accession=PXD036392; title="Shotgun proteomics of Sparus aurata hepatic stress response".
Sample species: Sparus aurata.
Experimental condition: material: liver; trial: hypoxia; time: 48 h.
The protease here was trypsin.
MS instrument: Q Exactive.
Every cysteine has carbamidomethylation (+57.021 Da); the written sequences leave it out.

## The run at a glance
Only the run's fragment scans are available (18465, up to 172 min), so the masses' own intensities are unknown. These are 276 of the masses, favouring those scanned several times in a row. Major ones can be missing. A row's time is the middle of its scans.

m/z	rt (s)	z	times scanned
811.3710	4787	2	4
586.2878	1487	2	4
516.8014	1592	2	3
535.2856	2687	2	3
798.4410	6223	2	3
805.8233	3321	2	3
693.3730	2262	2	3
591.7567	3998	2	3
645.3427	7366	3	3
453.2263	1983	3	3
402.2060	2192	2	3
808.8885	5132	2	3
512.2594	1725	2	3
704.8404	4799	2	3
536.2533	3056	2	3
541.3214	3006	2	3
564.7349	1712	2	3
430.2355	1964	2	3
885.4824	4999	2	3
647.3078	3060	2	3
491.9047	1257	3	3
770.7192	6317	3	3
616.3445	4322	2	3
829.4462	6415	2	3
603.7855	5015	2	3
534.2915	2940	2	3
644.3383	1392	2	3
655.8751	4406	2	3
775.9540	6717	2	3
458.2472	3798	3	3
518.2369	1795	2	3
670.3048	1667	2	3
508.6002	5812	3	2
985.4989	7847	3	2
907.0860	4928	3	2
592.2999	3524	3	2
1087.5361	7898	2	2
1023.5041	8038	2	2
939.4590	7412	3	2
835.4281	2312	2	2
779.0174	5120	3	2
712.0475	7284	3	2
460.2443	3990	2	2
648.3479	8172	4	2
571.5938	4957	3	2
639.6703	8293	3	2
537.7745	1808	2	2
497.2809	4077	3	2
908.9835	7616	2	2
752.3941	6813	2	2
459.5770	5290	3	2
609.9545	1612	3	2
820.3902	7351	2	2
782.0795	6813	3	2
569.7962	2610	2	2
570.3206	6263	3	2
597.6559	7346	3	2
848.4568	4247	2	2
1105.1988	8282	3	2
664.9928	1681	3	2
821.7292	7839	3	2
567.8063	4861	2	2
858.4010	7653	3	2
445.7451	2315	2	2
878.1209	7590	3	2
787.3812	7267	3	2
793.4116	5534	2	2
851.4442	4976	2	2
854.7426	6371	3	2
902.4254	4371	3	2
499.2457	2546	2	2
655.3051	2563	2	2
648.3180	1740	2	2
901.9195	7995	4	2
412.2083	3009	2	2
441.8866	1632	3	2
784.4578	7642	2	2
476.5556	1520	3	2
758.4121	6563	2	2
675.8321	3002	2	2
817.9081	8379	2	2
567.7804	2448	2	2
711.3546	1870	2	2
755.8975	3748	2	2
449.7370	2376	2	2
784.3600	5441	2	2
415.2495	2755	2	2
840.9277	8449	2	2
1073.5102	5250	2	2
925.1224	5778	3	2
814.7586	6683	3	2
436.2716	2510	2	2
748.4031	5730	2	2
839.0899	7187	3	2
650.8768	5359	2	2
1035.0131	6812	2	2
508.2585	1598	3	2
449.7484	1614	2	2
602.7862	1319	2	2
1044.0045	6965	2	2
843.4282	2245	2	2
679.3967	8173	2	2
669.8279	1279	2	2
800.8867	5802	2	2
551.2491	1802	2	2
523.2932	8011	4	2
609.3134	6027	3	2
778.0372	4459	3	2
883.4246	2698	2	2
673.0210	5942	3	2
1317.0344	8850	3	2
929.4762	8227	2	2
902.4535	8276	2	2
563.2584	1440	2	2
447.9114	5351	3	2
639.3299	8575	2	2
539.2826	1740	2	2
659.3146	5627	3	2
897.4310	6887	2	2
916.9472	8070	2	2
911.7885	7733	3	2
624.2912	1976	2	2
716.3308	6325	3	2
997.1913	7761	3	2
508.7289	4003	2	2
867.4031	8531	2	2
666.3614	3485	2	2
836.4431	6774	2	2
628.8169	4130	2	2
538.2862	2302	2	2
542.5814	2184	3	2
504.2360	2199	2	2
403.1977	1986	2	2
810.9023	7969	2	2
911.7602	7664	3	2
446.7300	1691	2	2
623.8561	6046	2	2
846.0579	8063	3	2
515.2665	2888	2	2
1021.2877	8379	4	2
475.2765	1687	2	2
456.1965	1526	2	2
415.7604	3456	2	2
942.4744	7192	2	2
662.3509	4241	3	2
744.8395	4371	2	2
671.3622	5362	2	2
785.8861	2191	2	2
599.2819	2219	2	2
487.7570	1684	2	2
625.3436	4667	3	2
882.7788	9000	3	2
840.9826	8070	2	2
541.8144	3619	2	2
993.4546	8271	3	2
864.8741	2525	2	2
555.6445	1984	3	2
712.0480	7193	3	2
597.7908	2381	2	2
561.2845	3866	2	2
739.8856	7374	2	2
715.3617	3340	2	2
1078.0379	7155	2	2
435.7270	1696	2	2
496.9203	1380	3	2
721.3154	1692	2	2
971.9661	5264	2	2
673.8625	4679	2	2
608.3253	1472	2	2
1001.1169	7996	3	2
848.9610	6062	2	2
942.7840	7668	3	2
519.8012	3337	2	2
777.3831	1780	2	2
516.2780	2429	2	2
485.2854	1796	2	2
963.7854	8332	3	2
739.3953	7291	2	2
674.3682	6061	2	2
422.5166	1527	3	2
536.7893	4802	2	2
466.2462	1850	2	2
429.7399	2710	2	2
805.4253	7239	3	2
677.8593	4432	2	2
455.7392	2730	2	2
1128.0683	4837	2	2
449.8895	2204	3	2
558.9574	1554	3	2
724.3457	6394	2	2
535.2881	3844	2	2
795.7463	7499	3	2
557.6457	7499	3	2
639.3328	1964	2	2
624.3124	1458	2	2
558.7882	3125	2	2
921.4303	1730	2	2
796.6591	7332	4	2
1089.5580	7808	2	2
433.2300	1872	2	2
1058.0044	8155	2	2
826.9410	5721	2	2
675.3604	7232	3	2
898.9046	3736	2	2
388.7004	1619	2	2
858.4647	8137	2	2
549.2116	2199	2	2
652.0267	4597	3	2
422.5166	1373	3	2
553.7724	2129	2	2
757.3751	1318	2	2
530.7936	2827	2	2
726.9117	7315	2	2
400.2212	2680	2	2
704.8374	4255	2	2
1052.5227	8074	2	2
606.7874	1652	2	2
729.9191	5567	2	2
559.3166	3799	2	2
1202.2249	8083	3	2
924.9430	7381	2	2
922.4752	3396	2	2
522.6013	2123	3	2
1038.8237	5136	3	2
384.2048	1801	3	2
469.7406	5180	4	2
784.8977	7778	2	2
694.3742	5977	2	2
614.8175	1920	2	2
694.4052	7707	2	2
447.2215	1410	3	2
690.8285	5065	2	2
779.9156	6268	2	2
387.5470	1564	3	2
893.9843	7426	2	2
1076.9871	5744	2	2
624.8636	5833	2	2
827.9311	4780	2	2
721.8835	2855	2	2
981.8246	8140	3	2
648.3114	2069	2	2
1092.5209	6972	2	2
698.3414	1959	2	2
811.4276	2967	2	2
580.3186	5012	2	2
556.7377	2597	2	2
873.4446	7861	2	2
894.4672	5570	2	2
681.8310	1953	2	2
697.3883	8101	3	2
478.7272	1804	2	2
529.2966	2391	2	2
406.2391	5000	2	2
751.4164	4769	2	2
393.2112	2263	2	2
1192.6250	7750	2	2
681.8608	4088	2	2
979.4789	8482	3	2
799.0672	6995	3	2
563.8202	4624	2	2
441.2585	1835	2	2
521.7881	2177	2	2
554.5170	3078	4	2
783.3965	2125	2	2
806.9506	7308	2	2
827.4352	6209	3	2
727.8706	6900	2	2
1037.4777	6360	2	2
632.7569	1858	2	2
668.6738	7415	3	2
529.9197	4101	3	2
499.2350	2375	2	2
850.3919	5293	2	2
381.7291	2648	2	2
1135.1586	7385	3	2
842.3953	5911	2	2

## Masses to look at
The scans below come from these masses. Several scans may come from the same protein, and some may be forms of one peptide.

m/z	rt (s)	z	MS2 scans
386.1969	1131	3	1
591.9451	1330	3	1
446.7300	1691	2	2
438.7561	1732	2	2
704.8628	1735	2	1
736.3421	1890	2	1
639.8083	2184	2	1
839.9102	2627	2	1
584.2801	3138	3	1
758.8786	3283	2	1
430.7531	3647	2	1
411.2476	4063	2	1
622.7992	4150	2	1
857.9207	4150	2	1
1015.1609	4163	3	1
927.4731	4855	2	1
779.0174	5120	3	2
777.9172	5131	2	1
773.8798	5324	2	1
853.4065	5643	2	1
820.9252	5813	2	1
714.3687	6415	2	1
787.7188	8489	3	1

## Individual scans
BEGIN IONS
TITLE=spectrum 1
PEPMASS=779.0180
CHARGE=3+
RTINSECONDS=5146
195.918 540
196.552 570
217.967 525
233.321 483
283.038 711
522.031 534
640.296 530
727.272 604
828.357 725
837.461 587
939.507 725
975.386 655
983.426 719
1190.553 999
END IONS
Sequence: YVIHEFEGTGGVAM[Oxidation]GMYNTDK [60%]; something else [40%]
Fragment ions: 640.296 is y5 | 828.357 is y7 | 975.386 is y8 | 1190.553 is b11

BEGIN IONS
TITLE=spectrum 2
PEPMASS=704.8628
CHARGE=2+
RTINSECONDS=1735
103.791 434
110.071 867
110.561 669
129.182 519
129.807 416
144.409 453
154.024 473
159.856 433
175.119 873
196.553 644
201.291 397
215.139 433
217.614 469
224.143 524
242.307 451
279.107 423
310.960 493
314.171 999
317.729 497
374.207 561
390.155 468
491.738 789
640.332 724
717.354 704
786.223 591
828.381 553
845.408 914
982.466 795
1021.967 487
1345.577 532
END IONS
Sequence: LEALHQAQEVDR [90%]
Fragment ions: 110.071 is immonium H | 175.119 is y1 | 215.139 is a2 | 314.171 is b3 | 491.738 is y8^2 | 717.354 is y6 | 828.381 is y7-NH3 | 845.408 is y7 | 982.466 is y8

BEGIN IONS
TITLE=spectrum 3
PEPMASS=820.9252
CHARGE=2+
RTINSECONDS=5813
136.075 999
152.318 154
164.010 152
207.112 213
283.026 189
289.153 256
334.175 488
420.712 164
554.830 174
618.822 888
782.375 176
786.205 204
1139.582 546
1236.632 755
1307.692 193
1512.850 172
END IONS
Sequence: VAYAPPLFNQTYTR [90%]
Fragment ions: 136.075 is immonium Y | 334.175 is b3 | 618.822 is y10^2 | 782.375 is y6 | 1139.582 is y9 | 1236.632 is y10

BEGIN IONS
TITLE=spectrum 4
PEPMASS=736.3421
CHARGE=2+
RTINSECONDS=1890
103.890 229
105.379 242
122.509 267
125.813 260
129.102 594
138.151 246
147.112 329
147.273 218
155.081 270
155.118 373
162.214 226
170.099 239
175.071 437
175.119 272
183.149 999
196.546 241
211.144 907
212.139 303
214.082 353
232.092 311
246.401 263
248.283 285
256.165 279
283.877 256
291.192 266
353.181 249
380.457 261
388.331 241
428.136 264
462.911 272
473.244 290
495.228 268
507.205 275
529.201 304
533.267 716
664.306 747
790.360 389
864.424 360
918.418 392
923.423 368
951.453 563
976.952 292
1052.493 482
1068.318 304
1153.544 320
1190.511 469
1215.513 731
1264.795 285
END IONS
Sequence: SSGSTTSTVMGDSVR [90%]
Fragment ions: 175.071 is b2 | 175.119 is y1 | 214.082 is b3-H2O | 232.092 is b3 | 533.267 is y5 | 664.306 is y6 | 790.360 is b9-H2O | 864.424 is y8 | 951.453 is y9 | 1052.493 is y10 | 1153.544 is y11

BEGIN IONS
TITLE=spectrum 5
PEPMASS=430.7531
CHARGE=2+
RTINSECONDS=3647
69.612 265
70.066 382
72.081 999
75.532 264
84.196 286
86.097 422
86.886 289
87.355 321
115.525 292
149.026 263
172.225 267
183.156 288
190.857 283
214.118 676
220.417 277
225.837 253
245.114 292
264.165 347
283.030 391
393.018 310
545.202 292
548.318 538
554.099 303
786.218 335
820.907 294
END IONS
Sequence: VNVPYLR [90%]
Fragment ions: 70.066 is immonium P | 72.081 is immonium V | 86.097 is immonium L/I | 214.118 is b2 | 548.318 is y4

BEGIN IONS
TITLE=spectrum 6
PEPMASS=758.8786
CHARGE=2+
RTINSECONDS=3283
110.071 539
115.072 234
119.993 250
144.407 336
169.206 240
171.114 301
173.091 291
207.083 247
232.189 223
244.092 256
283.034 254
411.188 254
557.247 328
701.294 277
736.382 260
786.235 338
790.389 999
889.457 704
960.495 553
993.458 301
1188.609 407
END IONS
Sequence: AEQDLAVGSDVEGVK [90%]
Fragment ions: 171.114 is int(AV) | 173.091 is a2 | 244.092 is int(QD) | 790.389 is y8 | 889.457 is y9 | 960.495 is y10 | 1188.609 is y12

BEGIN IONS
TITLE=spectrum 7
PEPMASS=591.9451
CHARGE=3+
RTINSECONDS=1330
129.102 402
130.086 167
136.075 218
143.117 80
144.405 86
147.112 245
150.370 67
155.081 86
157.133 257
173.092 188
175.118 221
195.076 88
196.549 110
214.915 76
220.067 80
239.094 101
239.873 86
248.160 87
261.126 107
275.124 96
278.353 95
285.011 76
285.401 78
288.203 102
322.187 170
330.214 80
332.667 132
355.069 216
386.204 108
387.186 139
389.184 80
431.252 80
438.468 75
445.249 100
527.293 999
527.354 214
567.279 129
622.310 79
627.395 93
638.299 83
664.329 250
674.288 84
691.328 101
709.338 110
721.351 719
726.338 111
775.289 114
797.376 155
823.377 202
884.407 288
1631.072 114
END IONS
Sequence: ALHHYSNTEGPYQEK [99%]
Fragment ions: 129.102 is y1-H2O | 130.086 is y1-NH3 | 136.075 is immonium Y | 147.112 is y1 | 157.133 is a2 | 322.187 is b3 | 332.667 is y5^2 | 386.204 is y3-H2O | 387.186 is y3-NH3 | 389.184 is int(PYQ) | 567.279 is y4 | 622.310 is b5 | 664.329 is y5 | 691.328 is b6-H2O | 709.338 is b6 | 721.351 is y6 | 823.377 is b7

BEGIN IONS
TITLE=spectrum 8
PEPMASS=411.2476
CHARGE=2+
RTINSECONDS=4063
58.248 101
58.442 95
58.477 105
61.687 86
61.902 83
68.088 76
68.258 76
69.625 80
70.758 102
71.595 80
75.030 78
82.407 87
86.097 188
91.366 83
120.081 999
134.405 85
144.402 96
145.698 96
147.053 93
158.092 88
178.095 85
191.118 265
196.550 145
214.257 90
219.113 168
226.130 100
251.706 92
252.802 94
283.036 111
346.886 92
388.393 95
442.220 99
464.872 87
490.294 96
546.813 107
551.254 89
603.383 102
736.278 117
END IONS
Sequence: FALTTLR [80%]; something else [20%]
Fragment ions: 86.097 is immonium L/I | 120.081 is immonium F | 158.092 is y1-NH3 | 191.118 is a2 | 219.113 is b2 | 490.294 is y4 | 603.383 is y5

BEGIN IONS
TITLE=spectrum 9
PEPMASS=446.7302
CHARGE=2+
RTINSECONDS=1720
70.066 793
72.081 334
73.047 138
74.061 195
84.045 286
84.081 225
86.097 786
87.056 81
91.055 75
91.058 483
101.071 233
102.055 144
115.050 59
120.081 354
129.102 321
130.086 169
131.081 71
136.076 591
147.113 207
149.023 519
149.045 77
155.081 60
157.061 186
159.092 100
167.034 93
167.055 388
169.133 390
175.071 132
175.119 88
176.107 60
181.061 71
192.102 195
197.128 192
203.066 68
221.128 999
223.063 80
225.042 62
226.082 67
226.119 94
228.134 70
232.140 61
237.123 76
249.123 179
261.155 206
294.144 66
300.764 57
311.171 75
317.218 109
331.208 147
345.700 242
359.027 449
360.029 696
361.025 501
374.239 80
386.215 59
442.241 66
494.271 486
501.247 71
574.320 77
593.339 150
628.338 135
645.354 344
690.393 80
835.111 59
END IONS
Sequence: SDPVYVGR [99%]
Fragment ions: 70.066 is immonium P | 72.081 is immonium V | 136.076 is immonium Y | 175.071 is a2 | 175.119 is y1 | 203.066 is b2 | 232.140 is y2 | 331.208 is y3 | 345.700 is y6^2 | 494.271 is y4 | 593.339 is y5 | 690.393 is y6

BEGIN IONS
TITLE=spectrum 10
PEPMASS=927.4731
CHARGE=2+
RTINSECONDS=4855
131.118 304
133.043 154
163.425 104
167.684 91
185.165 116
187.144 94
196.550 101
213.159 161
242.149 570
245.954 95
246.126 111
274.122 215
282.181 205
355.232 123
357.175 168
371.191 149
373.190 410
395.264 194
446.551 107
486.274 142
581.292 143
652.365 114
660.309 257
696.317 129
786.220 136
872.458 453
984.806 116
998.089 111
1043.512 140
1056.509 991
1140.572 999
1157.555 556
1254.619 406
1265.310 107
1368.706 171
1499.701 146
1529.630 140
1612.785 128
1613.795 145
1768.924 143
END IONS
Sequence: IQLENVTPGLEHNFDK [90%]
Fragment ions: 242.149 is b2 | 355.232 is b3 | 357.175 is int(LEN) | 371.191 is int(QLE) | 581.292 is b5-NH3 | 660.309 is y5 | 1056.509 is y9 | 1157.555 is y10 | 1499.701 is y13 | 1612.785 is y14 | 1613.795 is y14 iso1

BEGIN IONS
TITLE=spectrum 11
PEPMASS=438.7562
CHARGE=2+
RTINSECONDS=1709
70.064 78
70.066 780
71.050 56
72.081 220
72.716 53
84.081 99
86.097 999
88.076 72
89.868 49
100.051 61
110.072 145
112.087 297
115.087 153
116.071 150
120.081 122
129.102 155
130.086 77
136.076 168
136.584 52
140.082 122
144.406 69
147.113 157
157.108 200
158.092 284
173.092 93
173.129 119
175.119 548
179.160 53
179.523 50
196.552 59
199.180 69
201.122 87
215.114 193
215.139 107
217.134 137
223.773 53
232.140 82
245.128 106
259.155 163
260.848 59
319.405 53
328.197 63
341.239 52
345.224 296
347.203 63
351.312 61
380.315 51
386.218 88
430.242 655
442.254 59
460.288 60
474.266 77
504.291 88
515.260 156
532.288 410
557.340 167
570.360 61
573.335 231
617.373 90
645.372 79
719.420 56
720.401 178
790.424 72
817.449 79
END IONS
Sequence: RFVEIGR [99%]
Fragment ions: 72.081 is immonium V | 86.097 is immonium L/I | 112.087 is immonium R-NH3 | 120.081 is immonium F | 157.108 is y1-H2O | 158.092 is y1-NH3 | 175.119 is y1 | 215.114 is y2-NH3 | 232.140 is y2 | 328.197 is y3-NH3 | 345.224 is y3 | 386.218 is b3-NH3 | 430.242 is parent-NH3^2 | 474.266 is y4 | 504.291 is a4 | 515.260 is b4-NH3 | 532.288 is b4 | 573.335 is y5 | 617.373 is a5 | 645.372 is b5 | 720.401 is y6

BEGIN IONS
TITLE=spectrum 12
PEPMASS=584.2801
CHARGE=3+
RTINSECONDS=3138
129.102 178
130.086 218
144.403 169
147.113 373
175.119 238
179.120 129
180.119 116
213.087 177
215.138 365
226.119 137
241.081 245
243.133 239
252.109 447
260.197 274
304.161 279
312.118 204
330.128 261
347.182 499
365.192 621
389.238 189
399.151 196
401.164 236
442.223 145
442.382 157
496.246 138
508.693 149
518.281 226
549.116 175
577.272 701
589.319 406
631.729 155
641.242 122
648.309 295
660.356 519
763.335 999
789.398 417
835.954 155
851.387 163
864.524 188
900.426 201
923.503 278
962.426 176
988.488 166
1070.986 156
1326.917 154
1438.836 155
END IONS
Sequence: HNLPDADAQEAAEEIK [99%]
Fragment ions: 129.102 is y1-H2O | 130.086 is y1-NH3 | 147.113 is y1 | 213.087 is int(PD) | 215.138 is int(EI-CO) | 243.133 is int(EI) | 252.109 is b2 | 260.197 is y2 | 312.118 is int(AEE-H2O) | 330.128 is int(AEE) | 347.182 is b3-H2O | 365.192 is b3 | 389.238 is y3 | 399.151 is int(PDAD) | 401.164 is int(EAAE) | 518.281 is y4 | 577.272 is b5 | 589.319 is y5 | 648.309 is b6 | 660.356 is y6 | 763.335 is b7 | 789.398 is y7 | 900.426 is y8-NH3 | 962.426 is b9 | 988.488 is y9

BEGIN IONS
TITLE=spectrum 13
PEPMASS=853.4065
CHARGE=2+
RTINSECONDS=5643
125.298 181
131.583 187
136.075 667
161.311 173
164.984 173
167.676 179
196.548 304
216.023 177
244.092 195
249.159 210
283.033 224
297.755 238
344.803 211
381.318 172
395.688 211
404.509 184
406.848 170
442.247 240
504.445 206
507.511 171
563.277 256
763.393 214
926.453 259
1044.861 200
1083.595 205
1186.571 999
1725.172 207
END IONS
Sequence: YLDGAPYYSLTGETR [90%]
Fragment ions: 136.075 is immonium Y | 244.092 is int(DGA) | 249.159 is a2 | 563.277 is y5 | 763.393 is y7 | 926.453 is y8 | 1186.571 is y10

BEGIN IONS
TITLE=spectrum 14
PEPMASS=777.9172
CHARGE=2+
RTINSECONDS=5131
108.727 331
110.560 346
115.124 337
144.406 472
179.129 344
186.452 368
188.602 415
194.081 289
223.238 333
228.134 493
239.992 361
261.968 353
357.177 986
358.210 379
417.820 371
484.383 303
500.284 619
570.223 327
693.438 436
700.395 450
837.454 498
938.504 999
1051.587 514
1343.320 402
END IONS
Sequence: LNEFITHSLPLDR [99%]
Fragment ions: 228.134 is b2 | 357.177 is b3 | 500.284 is y4 | 700.395 is y6 | 837.454 is y7 | 938.504 is y8 | 1051.587 is y9

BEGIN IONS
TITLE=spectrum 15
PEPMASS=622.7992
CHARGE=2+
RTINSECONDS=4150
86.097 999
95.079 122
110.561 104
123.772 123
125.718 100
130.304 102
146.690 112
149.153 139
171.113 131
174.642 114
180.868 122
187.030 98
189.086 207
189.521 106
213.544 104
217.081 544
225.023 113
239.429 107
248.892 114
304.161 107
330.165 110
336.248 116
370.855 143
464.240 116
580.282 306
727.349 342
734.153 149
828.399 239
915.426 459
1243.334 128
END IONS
Sequence: TDLSTFYQNR [99%]
Fragment ions: 86.097 is immonium L/I | 189.086 is a2 | 217.081 is b2 | 330.165 is b3 | 580.282 is y4 | 727.349 is y5 | 828.399 is y6 | 915.426 is y7

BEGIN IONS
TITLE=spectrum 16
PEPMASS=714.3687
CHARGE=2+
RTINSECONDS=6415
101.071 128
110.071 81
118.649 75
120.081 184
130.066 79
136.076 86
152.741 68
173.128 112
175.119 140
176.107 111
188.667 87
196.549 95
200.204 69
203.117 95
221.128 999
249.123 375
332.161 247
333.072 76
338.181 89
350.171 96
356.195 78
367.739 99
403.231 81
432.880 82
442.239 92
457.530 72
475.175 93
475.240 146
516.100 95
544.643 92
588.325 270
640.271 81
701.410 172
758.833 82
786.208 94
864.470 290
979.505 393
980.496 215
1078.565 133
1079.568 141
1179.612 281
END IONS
Sequence: TFTVDYLLHYR [99%]
Fragment ions: 110.071 is immonium H | 120.081 is immonium F | 136.076 is immonium Y | 175.119 is y1 | 221.128 is a2 | 249.123 is b2 | 332.161 is b3-H2O | 338.181 is y2 | 350.171 is b3 | 475.240 is y3 | 588.325 is y4 | 701.410 is y5 | 864.470 is y6 | 979.505 is y7 | 1078.565 is y8 | 1079.568 is y8 iso1 | 1179.612 is y9

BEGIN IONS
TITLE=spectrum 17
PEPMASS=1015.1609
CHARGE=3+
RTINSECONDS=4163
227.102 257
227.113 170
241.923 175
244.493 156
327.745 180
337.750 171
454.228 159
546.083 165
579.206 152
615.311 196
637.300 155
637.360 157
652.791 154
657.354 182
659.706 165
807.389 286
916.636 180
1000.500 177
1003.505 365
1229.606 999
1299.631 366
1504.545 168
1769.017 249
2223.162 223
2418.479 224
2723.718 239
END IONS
Sequence: KPTTQTPEEVTSPTSETPEPVAMETEVK [60%]; something else [40%]
Fragment ions: 615.311 is y11^2 | 657.354 is b6 | 807.389 is y7 | 1003.505 is y9 | 1229.606 is y11 | 1299.631 is b12

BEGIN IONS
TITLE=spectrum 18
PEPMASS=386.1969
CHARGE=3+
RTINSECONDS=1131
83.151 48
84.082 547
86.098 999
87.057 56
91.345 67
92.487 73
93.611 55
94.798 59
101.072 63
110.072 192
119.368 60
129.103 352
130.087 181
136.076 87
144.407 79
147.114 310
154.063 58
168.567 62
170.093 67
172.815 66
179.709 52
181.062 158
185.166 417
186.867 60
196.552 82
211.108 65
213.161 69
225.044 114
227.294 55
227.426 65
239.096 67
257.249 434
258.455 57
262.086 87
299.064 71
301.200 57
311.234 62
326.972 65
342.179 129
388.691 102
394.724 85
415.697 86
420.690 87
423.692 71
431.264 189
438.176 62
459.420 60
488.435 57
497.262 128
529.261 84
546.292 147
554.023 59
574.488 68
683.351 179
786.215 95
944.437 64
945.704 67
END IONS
Sequence: VINM[Oxidation]HDANVK [99%]
Fragment ions: 84.082 is immonium K-NH3 | 86.098 is immonium L/I | 87.057 is immonium N | 110.072 is immonium H | 129.103 is y1-H2O | 130.087 is y1-NH3 | 147.114 is y1 | 185.166 is a2 | 213.161 is b2 | 262.086 is int(NM[Oxidation]) | 342.179 is y6^2 | 415.697 is y7^2 | 431.264 is y4 | 438.176 is int(HDAN) | 497.262 is y9-CH4SO^2 | 529.261 is y9^2 | 546.292 is y5 | 683.351 is y6 | 944.437 is y8

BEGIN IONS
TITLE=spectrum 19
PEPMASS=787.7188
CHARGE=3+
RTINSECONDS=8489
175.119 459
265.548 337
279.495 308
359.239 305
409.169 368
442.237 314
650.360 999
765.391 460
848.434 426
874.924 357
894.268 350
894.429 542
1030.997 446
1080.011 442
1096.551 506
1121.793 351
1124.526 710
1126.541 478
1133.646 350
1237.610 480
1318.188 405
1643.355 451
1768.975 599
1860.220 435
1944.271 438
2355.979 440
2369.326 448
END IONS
Sequence: SVNEALNNLFITEEDYQALR plus a sodium ion in place of a proton (+21.982 Da), site not determined [40%]; something else [60%]
Fragment ions: 175.119 is y1 | 359.239 is y3 | 650.360 is y5 | 765.391 is y6 | 894.429 is y7 | 1030.997 is y17^2 | 1124.526 is b10 | 1237.610 is b11

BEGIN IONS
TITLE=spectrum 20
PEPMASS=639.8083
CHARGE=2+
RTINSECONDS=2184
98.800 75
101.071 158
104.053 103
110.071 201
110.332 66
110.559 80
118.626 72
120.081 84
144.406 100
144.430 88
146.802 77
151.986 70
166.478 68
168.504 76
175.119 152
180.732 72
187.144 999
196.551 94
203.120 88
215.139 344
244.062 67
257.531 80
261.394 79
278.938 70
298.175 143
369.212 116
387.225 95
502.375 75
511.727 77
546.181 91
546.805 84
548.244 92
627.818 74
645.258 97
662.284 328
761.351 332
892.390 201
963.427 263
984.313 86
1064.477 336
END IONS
Sequence: TITAMVNSNGDR [99%]
Fragment ions: 104.053 is immonium M | 175.119 is y1 | 187.144 is a2 | 215.139 is b2 | 298.175 is b3-H2O | 369.212 is b4-H2O | 387.225 is b4 | 548.244 is y5 | 645.258 is y6-NH3 | 662.284 is y6 | 761.351 is y7 | 892.390 is y8 | 963.427 is y9 | 1064.477 is y10

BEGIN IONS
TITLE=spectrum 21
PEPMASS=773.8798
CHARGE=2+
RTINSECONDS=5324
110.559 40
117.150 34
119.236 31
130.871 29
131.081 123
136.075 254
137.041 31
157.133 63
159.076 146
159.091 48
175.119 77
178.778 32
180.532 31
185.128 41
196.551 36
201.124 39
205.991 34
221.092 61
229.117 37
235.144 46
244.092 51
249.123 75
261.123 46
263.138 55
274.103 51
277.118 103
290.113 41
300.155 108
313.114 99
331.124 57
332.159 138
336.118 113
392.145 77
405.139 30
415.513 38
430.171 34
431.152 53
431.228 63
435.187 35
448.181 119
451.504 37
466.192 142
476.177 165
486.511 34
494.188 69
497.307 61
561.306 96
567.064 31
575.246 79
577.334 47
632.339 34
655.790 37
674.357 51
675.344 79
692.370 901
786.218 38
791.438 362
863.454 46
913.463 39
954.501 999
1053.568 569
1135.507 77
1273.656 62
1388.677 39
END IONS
Sequence: SADGYVYVPYAVSR [99%]
Fragment ions: 131.081 is a2 | 136.075 is immonium Y | 159.076 is b2 | 175.119 is y1 | 221.092 is int(GY) | 235.144 is int(YV-CO) | 244.092 is int(ADG) | 261.123 is int(PY) | 263.138 is int(YV) | 274.103 is b3 | 313.114 is b4-H2O | 331.124 is b4 | 332.159 is int(PYA) | 336.118 is int(DGY) | 431.228 is int(VPYA) | 435.187 is int(DGYV) | 466.192 is a5 | 476.177 is b5-H2O | 494.188 is b5 | 575.246 is b6-H2O | 674.357 is y6-H2O | 675.344 is y6-NH3 | 692.370 is y6 | 791.438 is y7 | 954.501 is y8 | 1053.568 is y9 | 1273.656 is y11 | 1388.677 is y12

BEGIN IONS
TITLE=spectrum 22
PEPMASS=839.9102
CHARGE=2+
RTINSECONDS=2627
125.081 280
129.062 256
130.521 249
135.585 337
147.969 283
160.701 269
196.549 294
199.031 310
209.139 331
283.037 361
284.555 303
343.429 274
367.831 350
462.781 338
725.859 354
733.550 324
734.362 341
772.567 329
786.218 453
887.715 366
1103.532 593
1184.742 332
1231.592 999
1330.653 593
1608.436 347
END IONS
Sequence: NPHVQDQVQEELSR [90%]
Fragment ions: 725.859 is y12-NH3^2 | 734.362 is y12^2 | 1103.532 is y9 | 1231.592 is y10 | 1330.653 is y11

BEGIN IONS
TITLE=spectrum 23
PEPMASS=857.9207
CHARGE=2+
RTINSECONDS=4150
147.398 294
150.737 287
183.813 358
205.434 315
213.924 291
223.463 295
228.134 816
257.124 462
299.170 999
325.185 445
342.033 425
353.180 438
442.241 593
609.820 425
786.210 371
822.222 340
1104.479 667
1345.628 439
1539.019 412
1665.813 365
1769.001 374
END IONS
Sequence: INAAIQDMPENEEIK [90%]
Fragment ions: 228.134 is b2 | 257.124 is int(NAA) | 299.170 is b3 | 353.180 is b4-NH3 | 1104.479 is y9 | 1345.628 is y11

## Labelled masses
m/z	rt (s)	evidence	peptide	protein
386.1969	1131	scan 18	VINM[Oxidation]HDANVK	TOMM70
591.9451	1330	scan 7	ALHHYSNTEGPYQEK	MOGS
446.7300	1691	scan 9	SDPVYVGR	tgm2l
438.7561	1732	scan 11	RFVEIGR	RPL14
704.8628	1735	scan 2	LEALHQAQEVDR	NEMF
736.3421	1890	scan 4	SSGSTTSTVMGDSVR	si:dkey-91i10.3
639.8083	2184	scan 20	TITAMVNSNGDR	tgm2l
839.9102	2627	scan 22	NPHVQDQVQEELSR	Cytochrome P450 2K1-like (A0A671YLX0)
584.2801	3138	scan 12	HNLPDADAQEAAEEIK	GLYCTK
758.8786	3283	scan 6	AEQDLAVGSDVEGVK	STXBP3
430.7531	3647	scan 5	VNVPYLR	ABCB11
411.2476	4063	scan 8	FALTTLR (uncertain)	Cytochrome P450 2K1-like (A0A671YLX0), if the peptide is right
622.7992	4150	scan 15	TDLSTFYQNR	TOMM70
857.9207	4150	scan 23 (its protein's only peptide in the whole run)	INAAIQDMPENEEIK	CDK5RAP3 (rests on one peptide)
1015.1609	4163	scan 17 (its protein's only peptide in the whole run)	KPTTQTPEEVTSPTSETPEPVAMETEVK (uncertain)	eif5b, if the peptide is right (rests on one peptide)
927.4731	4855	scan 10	IQLENVTPGLEHNFDK	Metalloendopeptidase (A0A671X9Q6)
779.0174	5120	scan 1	YVIHEFEGTGGVAM[Oxidation]GMYNTDK (uncertain)	IDH1, if the peptide is right
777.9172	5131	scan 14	LNEFITHSLPLDR	Alcohol dehydrogenase 5-like (A0A671YHK2)
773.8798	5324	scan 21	SADGYVYVPYAVSR	Metalloendopeptidase (A0A671X9Q6)
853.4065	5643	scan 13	YLDGAPYYSLTGETR	APOB
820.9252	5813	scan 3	VAYAPPLFNQTYTR	FAM151A
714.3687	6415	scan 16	TFTVDYLLHYR	Ependymin-2-like (A0A671U347)
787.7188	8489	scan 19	SVNEALNNLFITEEDYQALR plus a sodium ion in place of a proton (+21.982 Da), site not determined (only a guess)	cltca, if the peptide is right

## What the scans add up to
- Scans 9 and 20: 2 peptides of protein-glutamine gamma-glutamyltransferase (tgm2l, A0A671VEC6). These scans cover residues 276-295 of its 760 residues.
- Scans 10 and 21: 2 peptides of Metalloendopeptidase (LOC115586111, A0A671X9Q6). These scans cover residues 73-86 and 180-195 of its 256 residues.
- Scans 15 and 18: 2 peptides of Mitochondrial import receptor subunit TOM70 (TOMM70, A0A671WCC5). These scans cover residues 121-130 and 326-335 of its 579 residues.